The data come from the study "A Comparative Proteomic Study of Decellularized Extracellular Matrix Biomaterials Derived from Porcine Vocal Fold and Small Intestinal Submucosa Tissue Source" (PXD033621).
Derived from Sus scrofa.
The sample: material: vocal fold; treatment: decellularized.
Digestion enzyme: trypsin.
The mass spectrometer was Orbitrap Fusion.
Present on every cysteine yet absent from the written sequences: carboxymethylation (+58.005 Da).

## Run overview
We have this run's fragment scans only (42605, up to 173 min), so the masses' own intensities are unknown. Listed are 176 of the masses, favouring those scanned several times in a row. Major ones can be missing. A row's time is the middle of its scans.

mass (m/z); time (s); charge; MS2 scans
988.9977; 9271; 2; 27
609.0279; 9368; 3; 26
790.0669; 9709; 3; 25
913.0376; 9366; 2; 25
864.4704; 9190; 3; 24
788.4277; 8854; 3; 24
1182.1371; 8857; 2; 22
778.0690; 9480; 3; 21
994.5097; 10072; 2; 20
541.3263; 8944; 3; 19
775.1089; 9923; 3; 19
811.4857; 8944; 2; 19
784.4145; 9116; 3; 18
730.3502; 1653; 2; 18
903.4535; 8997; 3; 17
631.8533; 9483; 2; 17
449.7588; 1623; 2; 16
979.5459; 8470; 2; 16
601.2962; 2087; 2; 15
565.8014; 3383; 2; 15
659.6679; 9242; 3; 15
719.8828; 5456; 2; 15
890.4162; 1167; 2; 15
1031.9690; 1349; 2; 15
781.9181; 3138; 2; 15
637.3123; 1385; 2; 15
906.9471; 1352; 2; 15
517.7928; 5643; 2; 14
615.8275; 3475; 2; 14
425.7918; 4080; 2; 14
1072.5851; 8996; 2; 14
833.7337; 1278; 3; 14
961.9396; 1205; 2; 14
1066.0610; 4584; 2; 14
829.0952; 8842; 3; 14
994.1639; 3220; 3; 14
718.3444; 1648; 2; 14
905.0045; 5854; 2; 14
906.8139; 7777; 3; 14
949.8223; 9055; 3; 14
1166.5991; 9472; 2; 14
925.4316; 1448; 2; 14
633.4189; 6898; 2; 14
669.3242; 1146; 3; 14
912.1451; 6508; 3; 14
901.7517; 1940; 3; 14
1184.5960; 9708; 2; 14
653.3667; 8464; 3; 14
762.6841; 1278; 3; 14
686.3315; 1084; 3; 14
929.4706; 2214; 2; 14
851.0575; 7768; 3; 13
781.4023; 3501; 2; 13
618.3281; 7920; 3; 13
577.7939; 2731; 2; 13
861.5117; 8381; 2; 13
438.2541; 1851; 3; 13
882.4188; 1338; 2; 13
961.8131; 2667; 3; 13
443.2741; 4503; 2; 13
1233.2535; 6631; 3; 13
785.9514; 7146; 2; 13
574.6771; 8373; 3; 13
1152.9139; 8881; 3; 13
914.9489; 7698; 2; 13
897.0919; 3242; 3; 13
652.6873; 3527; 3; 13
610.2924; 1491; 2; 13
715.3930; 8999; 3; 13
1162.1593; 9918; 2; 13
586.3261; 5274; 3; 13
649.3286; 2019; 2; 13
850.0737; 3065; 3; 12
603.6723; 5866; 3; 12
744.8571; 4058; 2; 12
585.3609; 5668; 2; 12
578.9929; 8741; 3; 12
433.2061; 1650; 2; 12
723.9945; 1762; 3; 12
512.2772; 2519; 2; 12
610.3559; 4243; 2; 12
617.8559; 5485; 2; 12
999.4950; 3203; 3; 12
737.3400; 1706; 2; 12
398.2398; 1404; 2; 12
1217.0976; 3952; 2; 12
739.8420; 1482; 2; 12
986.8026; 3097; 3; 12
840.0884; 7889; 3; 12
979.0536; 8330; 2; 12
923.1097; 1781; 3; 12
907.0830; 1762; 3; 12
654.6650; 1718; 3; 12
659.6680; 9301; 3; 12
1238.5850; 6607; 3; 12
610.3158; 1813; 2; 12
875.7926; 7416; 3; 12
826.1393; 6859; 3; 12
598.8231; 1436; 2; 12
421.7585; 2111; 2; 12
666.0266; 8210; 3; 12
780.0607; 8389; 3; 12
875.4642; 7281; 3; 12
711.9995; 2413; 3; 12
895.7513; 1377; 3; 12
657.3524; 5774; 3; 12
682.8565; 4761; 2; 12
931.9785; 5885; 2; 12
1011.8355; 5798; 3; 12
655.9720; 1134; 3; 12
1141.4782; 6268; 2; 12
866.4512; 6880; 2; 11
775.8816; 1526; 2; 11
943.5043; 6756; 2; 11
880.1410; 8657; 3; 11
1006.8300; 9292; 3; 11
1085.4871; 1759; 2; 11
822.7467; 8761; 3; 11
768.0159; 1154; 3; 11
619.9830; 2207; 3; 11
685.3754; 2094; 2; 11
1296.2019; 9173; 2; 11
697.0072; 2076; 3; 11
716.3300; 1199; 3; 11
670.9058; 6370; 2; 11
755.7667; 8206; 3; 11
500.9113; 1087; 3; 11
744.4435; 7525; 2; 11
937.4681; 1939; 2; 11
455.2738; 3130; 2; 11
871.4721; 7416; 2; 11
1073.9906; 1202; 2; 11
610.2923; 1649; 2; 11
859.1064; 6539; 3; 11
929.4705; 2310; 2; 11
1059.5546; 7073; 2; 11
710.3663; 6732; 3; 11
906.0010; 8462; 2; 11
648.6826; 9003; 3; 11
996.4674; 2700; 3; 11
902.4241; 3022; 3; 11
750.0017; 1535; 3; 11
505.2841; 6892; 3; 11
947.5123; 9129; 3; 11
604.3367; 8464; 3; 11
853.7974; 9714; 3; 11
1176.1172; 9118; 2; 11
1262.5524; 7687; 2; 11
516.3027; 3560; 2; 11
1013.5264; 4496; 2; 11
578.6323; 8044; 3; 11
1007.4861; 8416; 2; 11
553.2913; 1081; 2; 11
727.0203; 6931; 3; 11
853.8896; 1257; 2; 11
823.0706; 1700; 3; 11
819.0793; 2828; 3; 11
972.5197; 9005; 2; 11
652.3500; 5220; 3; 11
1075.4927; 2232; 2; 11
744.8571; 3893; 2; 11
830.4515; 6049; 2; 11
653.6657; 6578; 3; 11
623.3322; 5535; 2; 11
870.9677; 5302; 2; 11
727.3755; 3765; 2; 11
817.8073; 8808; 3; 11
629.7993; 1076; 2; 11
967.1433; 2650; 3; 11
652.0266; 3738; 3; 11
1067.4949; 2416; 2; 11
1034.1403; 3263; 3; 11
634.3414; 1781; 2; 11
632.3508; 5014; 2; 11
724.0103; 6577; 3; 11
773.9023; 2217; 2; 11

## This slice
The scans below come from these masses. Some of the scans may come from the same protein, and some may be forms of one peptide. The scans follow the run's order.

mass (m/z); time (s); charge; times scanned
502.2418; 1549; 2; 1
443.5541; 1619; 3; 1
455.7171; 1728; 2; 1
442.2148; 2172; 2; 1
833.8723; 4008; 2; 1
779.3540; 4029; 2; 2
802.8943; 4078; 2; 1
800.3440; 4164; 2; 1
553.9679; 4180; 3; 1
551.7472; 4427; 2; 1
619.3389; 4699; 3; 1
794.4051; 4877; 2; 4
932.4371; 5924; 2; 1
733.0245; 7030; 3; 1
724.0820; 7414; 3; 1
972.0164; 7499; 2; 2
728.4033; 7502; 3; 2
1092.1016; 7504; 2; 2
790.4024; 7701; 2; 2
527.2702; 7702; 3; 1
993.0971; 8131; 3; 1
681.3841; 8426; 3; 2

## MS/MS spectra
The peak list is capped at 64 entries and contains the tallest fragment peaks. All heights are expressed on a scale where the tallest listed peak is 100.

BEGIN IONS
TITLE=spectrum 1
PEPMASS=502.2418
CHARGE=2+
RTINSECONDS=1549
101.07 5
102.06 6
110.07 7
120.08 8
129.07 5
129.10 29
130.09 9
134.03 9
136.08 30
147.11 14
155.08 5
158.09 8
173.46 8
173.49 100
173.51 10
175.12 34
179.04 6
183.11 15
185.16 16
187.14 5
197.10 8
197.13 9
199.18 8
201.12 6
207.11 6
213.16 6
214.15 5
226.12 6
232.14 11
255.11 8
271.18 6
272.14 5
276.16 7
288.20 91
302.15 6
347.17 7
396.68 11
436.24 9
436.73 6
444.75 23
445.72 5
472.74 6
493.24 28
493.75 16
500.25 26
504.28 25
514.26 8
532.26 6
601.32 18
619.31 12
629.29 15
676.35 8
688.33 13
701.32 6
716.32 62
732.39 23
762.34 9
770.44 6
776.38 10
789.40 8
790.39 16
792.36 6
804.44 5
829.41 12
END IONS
Fragment ions: {"129.10": "y1-H2O", "493.24": "precursor-H2O++", "601.32": "y5", "147.11": "y1", "130.09": "y1-NH3", "762.34": "y6", "276.16": "y2", "102.06": "imm(E)", "101.07": "a1", "214.15": "a2"}
Match: QICPEVEK (prob. 90%)

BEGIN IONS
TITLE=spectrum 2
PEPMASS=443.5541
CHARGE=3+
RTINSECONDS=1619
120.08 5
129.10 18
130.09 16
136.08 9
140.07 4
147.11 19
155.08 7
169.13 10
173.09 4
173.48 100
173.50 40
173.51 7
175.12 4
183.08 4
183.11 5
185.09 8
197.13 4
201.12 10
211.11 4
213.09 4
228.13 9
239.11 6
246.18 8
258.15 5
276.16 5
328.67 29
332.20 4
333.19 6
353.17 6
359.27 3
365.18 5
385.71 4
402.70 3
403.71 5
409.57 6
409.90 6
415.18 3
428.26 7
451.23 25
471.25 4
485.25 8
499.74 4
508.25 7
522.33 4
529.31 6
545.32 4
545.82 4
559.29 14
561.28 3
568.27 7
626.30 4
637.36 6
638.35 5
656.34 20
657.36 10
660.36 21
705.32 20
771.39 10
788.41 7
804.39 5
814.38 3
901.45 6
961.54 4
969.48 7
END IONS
Fragment ions: {"451.23": "y7++", "705.32": "y5", "147.11": "y1", "129.10": "y1-H2O", "130.09": "y1-NH3", "136.08": "imm(Y)", "568.27": "y4", "508.25": "y8++", "901.45": "y7", "353.17": "y5++", "804.39": "y6", "258.15": "y2-H2O", "276.16": "y2", "499.74": "y8-NH3++", "626.30": "internal PVHYE", "183.08": "b2-H2O", "173.09": "a2", "402.70": "y6++"}
Match: EALNPVHYEEK (prob. 99%)

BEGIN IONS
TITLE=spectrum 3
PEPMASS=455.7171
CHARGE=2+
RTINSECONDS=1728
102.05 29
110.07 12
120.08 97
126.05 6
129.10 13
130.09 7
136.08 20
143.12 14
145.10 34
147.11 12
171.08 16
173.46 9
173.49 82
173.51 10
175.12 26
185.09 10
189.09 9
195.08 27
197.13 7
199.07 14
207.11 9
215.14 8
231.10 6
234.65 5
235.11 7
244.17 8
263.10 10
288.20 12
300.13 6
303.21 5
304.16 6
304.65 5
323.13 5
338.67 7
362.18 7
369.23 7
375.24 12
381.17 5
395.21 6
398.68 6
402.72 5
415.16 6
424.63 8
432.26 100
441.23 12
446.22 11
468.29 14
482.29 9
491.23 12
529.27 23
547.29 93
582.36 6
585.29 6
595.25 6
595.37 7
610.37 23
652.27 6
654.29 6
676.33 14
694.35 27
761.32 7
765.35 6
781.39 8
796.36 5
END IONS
Fragment ions: {"432.26": "y4", "120.08": "imm(F)", "547.29": "y5", "102.05": "a1", "694.35": "y6", "175.12": "y1", "529.27": "y5-H2O", "199.07": "b2-H2O", "375.24": "y3", "288.20": "y2", "263.10": "internal FD", "189.09": "a2", "207.11": "internal SF-CO", "781.39": "y7", "235.11": "internal SF", "338.67": "y6-H2O++"}
Match: ESFDGSIR (prob. 99%)

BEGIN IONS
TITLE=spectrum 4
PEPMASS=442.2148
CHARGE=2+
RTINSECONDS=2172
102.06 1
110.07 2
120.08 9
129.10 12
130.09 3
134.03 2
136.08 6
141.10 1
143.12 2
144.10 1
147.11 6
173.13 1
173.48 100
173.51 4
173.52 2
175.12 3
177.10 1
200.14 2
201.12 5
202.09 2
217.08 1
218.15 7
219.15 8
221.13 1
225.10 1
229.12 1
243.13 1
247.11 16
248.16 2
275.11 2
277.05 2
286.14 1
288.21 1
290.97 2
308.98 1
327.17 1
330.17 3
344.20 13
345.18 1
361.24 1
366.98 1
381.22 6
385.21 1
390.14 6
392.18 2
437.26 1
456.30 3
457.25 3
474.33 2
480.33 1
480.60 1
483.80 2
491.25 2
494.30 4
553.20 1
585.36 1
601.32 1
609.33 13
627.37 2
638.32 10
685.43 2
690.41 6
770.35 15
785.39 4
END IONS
Fragment ions: {"247.11": "a2", "770.35": "y6", "609.33": "y5", "129.10": "y1-H2O", "218.15": "y2", "147.11": "y1", "390.14": "b3", "381.22": "y3", "136.08": "imm(Y)", "201.12": "y2-NH3", "494.30": "y4", "130.09": "y1-NH3", "392.18": "internal DLY", "200.14": "y2-H2O", "275.11": "b2", "553.20": "internal CDLY"}
Match: LCDLYAK (prob. 99%)

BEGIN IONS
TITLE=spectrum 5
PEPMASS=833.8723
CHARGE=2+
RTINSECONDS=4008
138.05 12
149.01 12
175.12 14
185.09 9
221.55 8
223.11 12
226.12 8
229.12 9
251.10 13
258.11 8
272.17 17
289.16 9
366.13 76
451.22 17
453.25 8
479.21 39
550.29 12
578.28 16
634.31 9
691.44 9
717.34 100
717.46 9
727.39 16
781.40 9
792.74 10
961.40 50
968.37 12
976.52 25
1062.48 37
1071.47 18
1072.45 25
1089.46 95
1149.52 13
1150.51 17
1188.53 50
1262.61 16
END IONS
Fragment ions: {"717.34": "y6", "1089.46": "y9", "366.13": "b3", "1188.53": "y10", "961.40": "y8", "479.21": "b4", "1072.45": "y9-NH3", "451.22": "a4", "578.28": "b5", "175.12": "y1", "251.10": "b2", "223.11": "a2", "550.29": "a5", "289.16": "y2", "229.12": "internal DL"}
Match: SYDLVQEDPCGLNR (prob. 99%)

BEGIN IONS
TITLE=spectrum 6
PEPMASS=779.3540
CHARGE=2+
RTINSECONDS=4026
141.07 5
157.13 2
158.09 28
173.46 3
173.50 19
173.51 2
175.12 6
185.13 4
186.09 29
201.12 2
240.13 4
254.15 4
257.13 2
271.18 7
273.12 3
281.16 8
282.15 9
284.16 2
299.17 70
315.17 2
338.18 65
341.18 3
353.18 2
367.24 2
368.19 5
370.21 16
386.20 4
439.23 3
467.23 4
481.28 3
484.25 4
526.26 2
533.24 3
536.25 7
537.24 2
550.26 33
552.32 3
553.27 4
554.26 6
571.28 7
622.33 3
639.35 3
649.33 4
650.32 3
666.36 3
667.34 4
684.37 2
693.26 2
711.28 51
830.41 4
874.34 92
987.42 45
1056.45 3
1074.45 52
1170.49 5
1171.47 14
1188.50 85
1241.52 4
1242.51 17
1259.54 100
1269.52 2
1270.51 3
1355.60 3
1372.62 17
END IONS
Fragment ions: {"1259.54": "y10", "874.34": "y6", "1188.50": "y9", "299.17": "b3", "338.18": "y2", "1074.45": "y8", "711.28": "y5", "987.42": "y7", "550.26": "y4", "186.09": "b2", "158.09": "a2", "1242.51": "y10-NH3", "1372.62": "y11", "370.21": "b4", "1171.47": "y9-NH3", "282.15": "b3-NH3", "281.16": "b3-H2O", "271.18": "a3", "571.28": "b6", "554.26": "b6-NH3", "175.12": "y1", "1170.49": "y9-H2O", "386.20": "internal LANS", "830.41": "b8-NH3", "467.23": "b5-NH3", "667.34": "b7-NH3", "185.13": "internal AL", "1241.52": "y10-H2O", "553.27": "b6-H2O", "484.25": "b5", "533.24": "y4-NH3", "1355.60": "y11-NH3", "1056.45": "y8-H2O", "273.12": "internal ANS", "666.36": "b7-H2O", "684.37": "b7", "157.13": "internal AL-CO", "315.17": "internal NSL", "353.18": "b4-NH3", "693.26": "y5-H2O", "201.12": "internal SL"}
Match: NALANSLYCPDYR (prob. 99%)

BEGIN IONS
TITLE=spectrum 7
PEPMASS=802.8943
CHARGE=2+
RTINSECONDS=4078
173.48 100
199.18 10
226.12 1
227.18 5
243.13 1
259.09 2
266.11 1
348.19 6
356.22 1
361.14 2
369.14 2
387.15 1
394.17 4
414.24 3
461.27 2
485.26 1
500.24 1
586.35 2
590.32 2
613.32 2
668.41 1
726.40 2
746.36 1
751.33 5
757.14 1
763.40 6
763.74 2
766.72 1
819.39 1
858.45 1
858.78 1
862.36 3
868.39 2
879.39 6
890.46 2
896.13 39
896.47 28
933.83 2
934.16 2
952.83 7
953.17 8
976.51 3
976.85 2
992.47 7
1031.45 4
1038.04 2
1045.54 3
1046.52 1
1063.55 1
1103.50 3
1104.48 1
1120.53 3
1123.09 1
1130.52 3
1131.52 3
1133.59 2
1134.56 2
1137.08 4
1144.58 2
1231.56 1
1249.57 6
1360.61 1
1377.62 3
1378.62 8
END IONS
Fragment ions: {"199.18": "a2", "1378.62": "y11", "992.47": "y8", "879.39": "y7", "1249.57": "y10", "348.19": "y3", "751.33": "y6", "227.18": "b2", "1120.53": "y9", "862.36": "y7-NH3", "1103.50": "y9-NH3", "613.32": "b5", "726.40": "b6", "461.27": "y4", "590.32": "y5", "1231.56": "y10-H2O", "1360.61": "y11-H2O", "485.26": "b4", "356.22": "b3", "500.24": "internal LEEQ", "746.36": "y12++"}
Match: LLEEQLQCEISNK (prob. 99%)

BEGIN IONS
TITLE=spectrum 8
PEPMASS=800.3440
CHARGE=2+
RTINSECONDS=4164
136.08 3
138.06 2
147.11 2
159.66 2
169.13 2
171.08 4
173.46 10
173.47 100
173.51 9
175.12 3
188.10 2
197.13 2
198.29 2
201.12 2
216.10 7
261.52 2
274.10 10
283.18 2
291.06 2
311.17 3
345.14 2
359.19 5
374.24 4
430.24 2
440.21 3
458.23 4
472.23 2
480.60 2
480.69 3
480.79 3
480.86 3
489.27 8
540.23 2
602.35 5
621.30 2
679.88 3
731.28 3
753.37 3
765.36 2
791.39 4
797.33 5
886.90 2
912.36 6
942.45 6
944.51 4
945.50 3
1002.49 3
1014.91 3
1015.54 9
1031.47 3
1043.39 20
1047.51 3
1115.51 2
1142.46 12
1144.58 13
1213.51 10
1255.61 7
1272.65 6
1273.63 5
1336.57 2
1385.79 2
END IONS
Fragment ions: {"1043.39": "y8", "1142.46": "y9", "274.10": "b3", "1213.51": "y10", "912.36": "y7", "797.33": "y6", "458.23": "b5", "440.21": "b5-H2O", "175.12": "y1", "540.23": "y4"}
Match: TGDIAVMDEQGFCR (prob. 99%)

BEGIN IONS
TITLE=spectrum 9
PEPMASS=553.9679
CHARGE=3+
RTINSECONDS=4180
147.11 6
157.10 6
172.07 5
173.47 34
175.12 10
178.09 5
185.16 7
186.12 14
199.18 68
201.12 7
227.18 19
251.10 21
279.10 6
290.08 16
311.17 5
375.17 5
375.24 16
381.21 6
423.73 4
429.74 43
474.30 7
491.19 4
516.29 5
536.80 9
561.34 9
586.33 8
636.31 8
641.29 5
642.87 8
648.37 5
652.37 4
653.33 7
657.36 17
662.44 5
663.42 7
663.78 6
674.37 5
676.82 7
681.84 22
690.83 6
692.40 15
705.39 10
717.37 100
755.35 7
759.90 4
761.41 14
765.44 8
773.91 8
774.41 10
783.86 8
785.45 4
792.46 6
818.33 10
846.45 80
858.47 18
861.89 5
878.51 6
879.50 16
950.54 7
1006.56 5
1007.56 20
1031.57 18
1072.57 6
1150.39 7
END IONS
Fragment ions: {"717.37": "y13++", "846.45": "y7", "199.18": "a2", "681.84": "y12++", "1007.56": "b10-NH3", "227.18": "b2", "1031.57": "y9", "290.08": "internal AGC", "186.12": "internal GK", "175.12": "y1", "774.41": "y14++ M+1", "773.91": "y14++", "636.31": "y5", "653.33": "y11++", "1006.56": "b10-H2O", "516.29": "y9++", "423.73": "y7++"}
Match: LIAGCIGKPLGEQFR (prob. 99%)

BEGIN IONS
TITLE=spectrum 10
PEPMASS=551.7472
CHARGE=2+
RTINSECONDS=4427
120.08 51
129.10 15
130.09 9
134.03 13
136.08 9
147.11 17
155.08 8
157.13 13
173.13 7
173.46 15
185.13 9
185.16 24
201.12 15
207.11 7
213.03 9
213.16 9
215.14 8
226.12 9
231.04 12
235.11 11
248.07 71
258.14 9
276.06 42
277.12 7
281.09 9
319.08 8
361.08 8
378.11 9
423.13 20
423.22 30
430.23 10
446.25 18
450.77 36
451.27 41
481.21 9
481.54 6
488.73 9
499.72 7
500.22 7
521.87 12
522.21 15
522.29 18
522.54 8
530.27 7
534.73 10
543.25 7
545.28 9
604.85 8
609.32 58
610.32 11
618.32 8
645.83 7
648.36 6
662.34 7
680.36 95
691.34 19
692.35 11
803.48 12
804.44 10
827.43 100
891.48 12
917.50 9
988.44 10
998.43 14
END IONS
Fragment ions: {"827.43": "y7", "680.36": "y6", "248.07": "a2", "609.32": "y5", "120.08": "imm(F)", "276.06": "b2", "423.22": "y3", "423.13": "b3", "522.29": "y4", "147.11": "y1", "129.10": "y1-H2O", "988.44": "y8", "130.09": "y1-NH3", "258.14": "y2-H2O", "277.12": "internal FE"}
Match: NCFASVFEK (prob. 99%)

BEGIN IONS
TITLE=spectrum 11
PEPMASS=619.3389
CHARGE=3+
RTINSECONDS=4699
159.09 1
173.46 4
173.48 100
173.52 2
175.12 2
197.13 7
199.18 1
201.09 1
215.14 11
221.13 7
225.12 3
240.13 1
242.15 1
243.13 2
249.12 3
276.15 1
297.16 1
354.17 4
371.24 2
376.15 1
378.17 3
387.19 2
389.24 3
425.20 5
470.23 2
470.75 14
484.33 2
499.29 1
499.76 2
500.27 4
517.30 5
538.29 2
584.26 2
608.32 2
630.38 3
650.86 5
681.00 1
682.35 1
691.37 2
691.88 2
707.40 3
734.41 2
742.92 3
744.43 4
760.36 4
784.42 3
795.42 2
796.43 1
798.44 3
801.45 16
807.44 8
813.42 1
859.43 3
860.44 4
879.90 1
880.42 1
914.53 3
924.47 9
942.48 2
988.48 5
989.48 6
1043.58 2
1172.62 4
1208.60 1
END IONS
Fragment ions: {"801.45": "y7", "215.14": "a2", "924.47": "b8-H2O", "807.44": "y14++", "425.20": "b4-H2O", "517.30": "y4", "650.86": "y11++", "744.43": "y6", "500.27": "y4-NH3", "354.17": "b3-H2O", "1172.62": "y10", "914.53": "y8", "742.92": "y13++", "798.44": "y14-H2O++", "389.24": "y3", "630.38": "y5", "225.12": "b2-H2O", "707.40": "y12++", "784.42": "y7-NH3", "1043.58": "y9", "538.29": "b5-H2O", "387.19": "internal KEE", "942.48": "b8", "734.41": "y13-NH3++", "243.13": "b2", "276.15": "y2", "499.29": "y4-H2O"}
Match: EIEALKEEIGNIQLEK (prob. 99%)

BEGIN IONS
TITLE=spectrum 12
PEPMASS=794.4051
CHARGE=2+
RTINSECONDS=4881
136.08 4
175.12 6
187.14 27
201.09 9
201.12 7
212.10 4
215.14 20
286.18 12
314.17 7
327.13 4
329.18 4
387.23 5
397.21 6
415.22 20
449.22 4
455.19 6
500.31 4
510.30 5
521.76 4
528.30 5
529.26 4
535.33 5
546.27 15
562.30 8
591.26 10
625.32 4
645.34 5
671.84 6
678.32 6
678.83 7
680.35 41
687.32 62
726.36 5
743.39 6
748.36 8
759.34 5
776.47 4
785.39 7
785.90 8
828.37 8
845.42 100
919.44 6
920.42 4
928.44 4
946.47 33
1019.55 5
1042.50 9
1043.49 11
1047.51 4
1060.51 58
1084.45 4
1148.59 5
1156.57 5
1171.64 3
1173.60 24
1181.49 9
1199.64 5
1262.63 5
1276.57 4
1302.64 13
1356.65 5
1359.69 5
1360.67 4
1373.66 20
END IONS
Fragment ions: {"845.42": "y7", "1060.51": "y9", "946.47": "y8", "187.14": "a2", "1173.60": "y10", "215.14": "b2", "1373.66": "y12", "415.22": "b4", "1302.64": "y11", "286.18": "b3", "1043.49": "y9-NH3", "201.09": "internal AE", "1042.50": "y9-H2O", "785.90": "precursor-NH3++", "562.30": "y4", "748.36": "y6", "678.83": "y12-NH3++", "314.17": "internal LAE", "397.21": "b4-H2O", "175.12": "y1", "743.39": "b7", "528.30": "b5", "1156.57": "y10-NH3", "726.36": "b7-NH3", "510.30": "b5-H2O", "1356.65": "y12-NH3", "387.23": "a4", "625.32": "b6-NH3", "500.31": "a5", "521.76": "y9-H2O++", "329.18": "internal LNT", "449.22": "y3"}
Match: TLAELNTPGELCIR (prob. 99%)
Further peaks fit a co-eluting peptide: DIPNENELQFQIK (2+, m/z 794.40): y4 535.33, y8 1019.55, y9 1148.59, y10 1262.63, y11 1359.69

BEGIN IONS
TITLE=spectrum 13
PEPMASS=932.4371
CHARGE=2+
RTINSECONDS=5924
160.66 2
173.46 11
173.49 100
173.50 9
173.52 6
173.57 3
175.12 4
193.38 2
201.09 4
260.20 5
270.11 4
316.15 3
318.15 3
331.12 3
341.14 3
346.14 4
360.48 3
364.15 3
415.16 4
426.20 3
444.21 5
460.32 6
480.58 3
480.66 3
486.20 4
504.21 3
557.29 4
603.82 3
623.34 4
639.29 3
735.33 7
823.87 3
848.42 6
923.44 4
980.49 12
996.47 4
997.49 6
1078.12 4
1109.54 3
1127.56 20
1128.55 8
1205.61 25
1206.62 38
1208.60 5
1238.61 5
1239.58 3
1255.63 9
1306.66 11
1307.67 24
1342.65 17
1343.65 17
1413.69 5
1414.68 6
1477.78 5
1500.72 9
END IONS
Fragment ions: {"1127.56": "y9", "1343.65": "y11 M+1", "1342.65": "y11", "980.49": "y8", "1500.72": "y13", "1255.63": "y10", "460.32": "y4", "1414.68": "y12 M+1", "1413.69": "y12", "1238.61": "y10-NH3", "260.20": "y2", "346.14": "b3-H2O", "201.09": "b2", "923.44": "precursor-H2O++", "504.21": "b5-H2O", "1109.54": "y9-H2O", "823.87": "y14-NH3++", "364.15": "b3"}
Match: EAYSASQFDEFETVLK (prob. 99%)
Further peaks fit a co-eluting peptide: LSDAGITPLFLTSQEDR (2+, m/z 931.98): y1 175.12, b3 316.15, b5 444.21, b6 557.29, y10 1205.61, y11 1306.66

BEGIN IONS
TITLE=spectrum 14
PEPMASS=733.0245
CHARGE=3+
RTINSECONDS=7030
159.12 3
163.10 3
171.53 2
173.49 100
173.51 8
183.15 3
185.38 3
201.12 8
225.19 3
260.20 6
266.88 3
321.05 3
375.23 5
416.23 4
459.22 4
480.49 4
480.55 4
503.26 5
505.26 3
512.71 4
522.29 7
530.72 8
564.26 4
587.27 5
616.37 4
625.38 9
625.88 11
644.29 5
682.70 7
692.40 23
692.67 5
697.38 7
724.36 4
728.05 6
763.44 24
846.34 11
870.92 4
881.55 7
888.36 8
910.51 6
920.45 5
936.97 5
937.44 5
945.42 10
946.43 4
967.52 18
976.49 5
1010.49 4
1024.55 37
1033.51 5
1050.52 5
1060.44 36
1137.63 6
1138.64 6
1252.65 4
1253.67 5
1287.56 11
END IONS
Fragment ions: {"1024.55": "y10", "1060.44": "b10", "763.44": "y7", "692.40": "y6", "967.52": "y9", "846.34": "b8", "1287.56": "b13", "945.42": "b9", "530.72": "b10++", "522.29": "y4", "1138.64": "y11 M+1", "260.20": "y2", "910.51": "y8", "1137.63": "y11", "375.23": "y3", "644.29": "b13++", "587.27": "b11++", "1252.65": "y12", "416.23": "b4"}
Match: ATSRPGCDVDLGGFAGLFDLK (prob. 99%)

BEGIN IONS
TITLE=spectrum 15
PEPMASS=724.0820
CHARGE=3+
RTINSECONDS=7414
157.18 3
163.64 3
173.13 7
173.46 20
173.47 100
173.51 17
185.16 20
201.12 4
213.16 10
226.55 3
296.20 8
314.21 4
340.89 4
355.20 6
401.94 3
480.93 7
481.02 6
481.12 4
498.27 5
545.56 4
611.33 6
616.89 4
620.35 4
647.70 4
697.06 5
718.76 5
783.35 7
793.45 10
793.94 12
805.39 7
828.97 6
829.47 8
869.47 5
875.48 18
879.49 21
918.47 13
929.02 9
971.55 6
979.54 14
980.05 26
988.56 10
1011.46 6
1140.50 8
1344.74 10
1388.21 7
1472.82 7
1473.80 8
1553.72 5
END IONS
Fragment ions: {"980.05": "y18++ M+1", "879.49": "y16++", "185.16": "a2", "875.48": "y8", "979.54": "y18++", "793.94": "y14++ M+1", "1344.74": "y12", "988.56": "y9", "213.16": "b2", "793.45": "y14++", "929.02": "y17++", "829.47": "y15++ M+1", "296.20": "b3-H2O", "1472.82": "y13", "828.97": "y15++", "971.55": "y9-NH3", "314.21": "b3"}
Match: VLTVTAIQENLISALEEAKK (prob. 90%)

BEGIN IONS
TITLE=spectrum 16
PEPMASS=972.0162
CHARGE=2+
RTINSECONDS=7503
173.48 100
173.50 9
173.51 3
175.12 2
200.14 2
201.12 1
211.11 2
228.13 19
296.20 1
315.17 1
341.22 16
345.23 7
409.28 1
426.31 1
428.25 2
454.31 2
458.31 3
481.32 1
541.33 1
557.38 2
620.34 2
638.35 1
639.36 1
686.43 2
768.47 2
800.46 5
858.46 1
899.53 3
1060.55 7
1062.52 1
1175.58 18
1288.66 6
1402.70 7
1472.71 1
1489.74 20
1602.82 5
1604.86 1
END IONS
Fragment ions: {"1489.74": "y13", "228.13": "b2", "1175.58": "y10", "341.22": "b3", "345.23": "y3", "1060.55": "y9", "1402.70": "y12", "1288.66": "y11", "1602.82": "y14", "800.46": "y7", "899.53": "y8", "458.31": "y4", "175.12": "y1", "557.38": "y5", "428.25": "internal NIIS", "200.14": "a2", "211.11": "b2-NH3", "768.47": "b7", "454.31": "b4", "1472.71": "y13-NH3", "315.17": "internal ISN", "426.31": "a4", "541.33": "b5", "638.35": "b6-NH3", "201.12": "internal IS", "858.46": "y15++"}
Match: LNIISNLDCVNEVIGIR (prob. 99%)

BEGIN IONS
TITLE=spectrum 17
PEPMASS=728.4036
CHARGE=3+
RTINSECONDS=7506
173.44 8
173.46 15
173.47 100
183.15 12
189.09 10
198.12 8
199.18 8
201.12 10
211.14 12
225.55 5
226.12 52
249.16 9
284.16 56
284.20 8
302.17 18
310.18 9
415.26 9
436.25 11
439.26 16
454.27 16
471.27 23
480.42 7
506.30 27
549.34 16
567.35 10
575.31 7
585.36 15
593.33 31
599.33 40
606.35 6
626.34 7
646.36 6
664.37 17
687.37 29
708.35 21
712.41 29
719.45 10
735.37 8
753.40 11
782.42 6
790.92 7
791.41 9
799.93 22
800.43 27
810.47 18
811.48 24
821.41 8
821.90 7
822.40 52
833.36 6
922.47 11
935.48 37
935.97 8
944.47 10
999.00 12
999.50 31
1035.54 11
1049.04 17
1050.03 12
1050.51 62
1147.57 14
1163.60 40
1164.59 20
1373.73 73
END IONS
Fragment ions: {"1373.73": "y12", "1050.51": "y9", "284.16": "b3-H2O", "822.40": "y7", "226.12": "internal PQ", "1163.60": "y10", "935.48": "y8", "593.33": "y5", "687.37": "y12++", "506.30": "y4", "800.43": "y14++ M+1", "799.93": "y14++", "708.35": "y6", "302.17": "b3", "810.47": "b8", "664.37": "internal PQPLLD", "549.34": "internal PQPLL", "439.26": "internal PLLD", "454.27": "b5-H2O", "585.36": "b6", "211.14": "internal LP", "183.15": "internal LP-CO", "436.25": "internal LPQP", "567.35": "b6-H2O", "189.09": "b2", "310.18": "y2", "791.41": "y14-NH3++", "415.26": "b4", "198.12": "internal PQ-CO", "284.20": "internal ILG", "790.92": "y14-H2O++"}
Match: STILGLPQPLLDLNDSPVYK (prob. 99%)

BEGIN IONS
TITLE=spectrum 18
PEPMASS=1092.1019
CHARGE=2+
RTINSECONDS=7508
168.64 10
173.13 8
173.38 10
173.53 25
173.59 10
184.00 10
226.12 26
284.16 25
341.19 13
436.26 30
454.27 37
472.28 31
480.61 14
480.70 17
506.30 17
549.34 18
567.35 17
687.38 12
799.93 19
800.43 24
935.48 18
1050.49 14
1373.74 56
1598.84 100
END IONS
Same neutral mass as scan 17, in a different charge state and at about the same time. The peaks in common include that scan's y4, y8, y12, y12++ and y14++.
Fragment ions: {"1598.84": "y14", "1373.74": "y12", "454.27": "b5-H2O", "472.28": "b5", "436.26": "internal LPQP", "226.12": "internal PQ", "284.16": "b3-H2O", "800.43": "y14++ M+1", "799.93": "y14++", "549.34": "internal PQPLL", "935.48": "y8", "567.35": "b6-H2O", "506.30": "y4", "687.38": "y12++"}
Match: STILGLPQPLLDLNDSPVYK (prob. 90%)

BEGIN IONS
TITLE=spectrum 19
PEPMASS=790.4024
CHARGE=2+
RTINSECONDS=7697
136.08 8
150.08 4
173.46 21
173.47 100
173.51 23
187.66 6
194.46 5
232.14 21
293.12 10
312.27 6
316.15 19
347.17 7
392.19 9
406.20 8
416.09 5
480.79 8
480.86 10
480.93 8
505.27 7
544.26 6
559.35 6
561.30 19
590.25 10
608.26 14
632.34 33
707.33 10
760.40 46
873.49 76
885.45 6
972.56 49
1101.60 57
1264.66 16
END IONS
Fragment ions: {"873.49": "y8", "1101.60": "y10", "972.56": "y9", "760.40": "y7", "632.34": "y6", "232.14": "y2", "316.15": "b3", "561.30": "y5", "1264.66": "y11", "608.26": "b5", "707.33": "b6", "293.12": "internal YE", "590.25": "b5-H2O", "392.19": "internal DLY", "406.20": "internal LYE", "136.08": "imm(Y)", "505.27": "internal LYEV", "347.17": "y3"}
Match: SDLYEVIQATLDGR (prob. 99%)

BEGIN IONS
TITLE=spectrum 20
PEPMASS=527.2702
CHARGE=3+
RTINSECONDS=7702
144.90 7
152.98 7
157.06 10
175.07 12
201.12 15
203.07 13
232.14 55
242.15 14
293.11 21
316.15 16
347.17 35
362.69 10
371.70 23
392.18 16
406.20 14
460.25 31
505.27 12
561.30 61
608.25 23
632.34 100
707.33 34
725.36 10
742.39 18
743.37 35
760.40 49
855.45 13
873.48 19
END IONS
Same neutral mass as scan 19, at another charge and at about the same time. The peaks in common include scan 19's b5, b6, y2, y3, y5, y6, y7 and y8.
Fragment ions: {"632.34": "y6", "561.30": "y5", "232.14": "y2", "760.40": "y7", "743.37": "y7-NH3", "347.17": "y3", "707.33": "b6", "460.25": "y4", "608.25": "b5", "371.70": "y7-H2O++", "293.11": "internal YE", "873.48": "y8", "742.39": "y7-H2O", "392.18": "internal DLY", "316.15": "b3", "406.20": "internal LYE", "242.15": "internal IQ", "203.07": "b2", "175.07": "a2", "505.27": "internal LYEV"}
Match: SDLYEVIQATLDGR (prob. 99%)

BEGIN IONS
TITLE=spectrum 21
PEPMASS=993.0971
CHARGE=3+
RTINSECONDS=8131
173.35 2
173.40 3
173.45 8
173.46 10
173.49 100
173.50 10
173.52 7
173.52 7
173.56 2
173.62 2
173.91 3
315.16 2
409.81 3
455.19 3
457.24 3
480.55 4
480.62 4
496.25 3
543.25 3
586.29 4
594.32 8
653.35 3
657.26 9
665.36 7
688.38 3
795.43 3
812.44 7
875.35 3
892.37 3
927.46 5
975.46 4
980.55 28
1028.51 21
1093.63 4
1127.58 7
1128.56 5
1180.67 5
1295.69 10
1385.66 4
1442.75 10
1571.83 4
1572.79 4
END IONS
Fragment ions: {"1028.51": "y9", "657.26": "b6", "594.32": "y5", "1127.58": "y10", "665.36": "y6", "812.44": "y7", "927.46": "y8", "1385.66": "y12", "496.25": "b5", "455.19": "internal PPVC"}
Match: DSPPVCPVDASGCFTEEVTDFAGQYVK (prob. 90%)
Further peaks fit a co-eluting peptide: IGDQEFDSLPALLEFYK (2+, m/z 993.00): y3 457.24, y4 586.29, b8 892.37, y8 980.55, y9 1093.63, y10 1180.67, y11 1295.69, y12 1442.75

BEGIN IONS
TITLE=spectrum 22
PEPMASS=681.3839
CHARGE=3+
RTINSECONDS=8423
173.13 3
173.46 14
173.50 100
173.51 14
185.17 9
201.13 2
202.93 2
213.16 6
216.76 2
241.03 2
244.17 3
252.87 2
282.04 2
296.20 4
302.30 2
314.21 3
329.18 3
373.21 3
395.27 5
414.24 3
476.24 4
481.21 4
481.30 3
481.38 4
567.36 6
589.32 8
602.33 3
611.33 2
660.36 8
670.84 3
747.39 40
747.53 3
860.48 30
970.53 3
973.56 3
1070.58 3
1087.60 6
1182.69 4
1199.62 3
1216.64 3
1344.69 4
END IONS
Relative to scan 15, this peptide measures about 128.09 Da lighter. The peaks in common include scan 15's b2 and b3. Moved by the same mass: scan 15's y8 to 747.39 (y7 here), y9 to 860.48 (y8 here), y12 to 1216.64 (y11 here).
Fragment ions: {"747.39": "y7", "860.48": "y8", "185.17": "a2", "660.36": "y6", "589.32": "y5", "1087.60": "y10", "567.36": "b6-H2O", "213.16": "b2", "395.27": "b4-H2O", "476.24": "y4", "1182.69": "b11", "1344.69": "y12", "296.20": "b3-H2O", "1216.64": "y11", "414.24": "internal TAIQ", "1199.62": "y11-NH3", "314.21": "b3", "1070.58": "y10-NH3", "329.18": "y3-H2O", "373.21": "internal TVTA", "973.56": "y9", "201.13": "y2-NH3"}
Match: VLTVTAIQENLISALEEAK (prob. 99%)

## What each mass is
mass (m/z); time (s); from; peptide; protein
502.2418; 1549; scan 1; QICPEVEK; ACSF2
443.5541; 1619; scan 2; EALNPVHYEEK; MAOB
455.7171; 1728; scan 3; ESFDGSIR; Nucleolin (A0A480E602)
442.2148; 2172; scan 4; LCDLYAK; MAOB
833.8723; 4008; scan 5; SYDLVQEDPCGLNR; Exportin-5 (A0A8D0MZ07)
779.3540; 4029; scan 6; NALANSLYCPDYR; Cytochrome b-c1 complex subunit 2, mitochondrial (A0A480ZC83)
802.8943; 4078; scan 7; LLEEQLQCEISNK; KTN1
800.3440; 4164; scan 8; TGDIAVMDEQGFCR; ACSF2
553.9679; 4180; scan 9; LIAGCIGKPLGEQFR; Exportin-5 (A0A8D0MZ07)
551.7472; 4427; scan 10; NCFASVFEK; ARPC2
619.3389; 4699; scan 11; EIEALKEEIGNIQLEK; KTN1
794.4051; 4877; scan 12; TLAELNTPGELCIR; ACSF2
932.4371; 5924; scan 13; EAYSASQFDEFETVLK; KTN1
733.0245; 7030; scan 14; ATSRPGCDVDLGGFAGLFDLK; Trifunctional purine biosynthetic protein adenosine-3 (A0A480JW12)
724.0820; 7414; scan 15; VLTVTAIQENLISALEEAKK; Trifunctional purine biosynthetic protein adenosine-3 (A0A480JW12)
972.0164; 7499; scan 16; LNIISNLDCVNEVIGIR; PPP2R1A (or a close relative)
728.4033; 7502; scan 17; STILGLPQPLLDLNDSPVYK; Exportin-5 (A0A8D0MZ07)
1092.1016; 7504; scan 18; STILGLPQPLLDLNDSPVYK; Exportin-5 (A0A8D0MZ07)
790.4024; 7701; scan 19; SDLYEVIQATLDGR; Trifunctional purine biosynthetic protein adenosine-3 (A0A480JW12)
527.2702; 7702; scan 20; SDLYEVIQATLDGR; Trifunctional purine biosynthetic protein adenosine-3 (A0A480JW12)
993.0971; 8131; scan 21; DSPPVCPVDASGCFTEEVTDFAGQYVK; IARS1
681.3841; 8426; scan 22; VLTVTAIQENLISALEEAK; Trifunctional purine biosynthetic protein adenosine-3 (A0A480JW12)

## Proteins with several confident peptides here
- Scans 1, 8 and 12: 3 peptides of Medium-chain acyl-CoA ligase ACSF2, mitochondrial (ACSF2, A0A8D1GYE4). These scans cover residues 318-325, 577-590 and 617-630 of its 741 residues.
- Scans 2 and 4: 2 peptides of Amine oxidase [flavin-containing] B (MAOB, Q6PLK3). These scans cover residues 364-370 and 376-386 of its 520 residues.
- Scans 5, 9, 17 and 18: 3 peptides of Exportin-5 (A0A8D0MZ07). These scans cover residues 706-719, 812-831 and 1153-1167 of its 1204 residues.
- Scans 7, 11 and 13: 3 peptides of Kinectin 1 (KTN1, A0A4X1W7P8). These scans cover residues 684-696, 837-852 and 921-936 of its 1380 residues.
- Scans 14, 15, 19, 20 and 22: 4 peptides of Trifunctional purine biosynthetic protein adenosine-3 (A0A480JW12). These scans cover residues 307-320, 386-405 and 460-480 of its 1010 residues.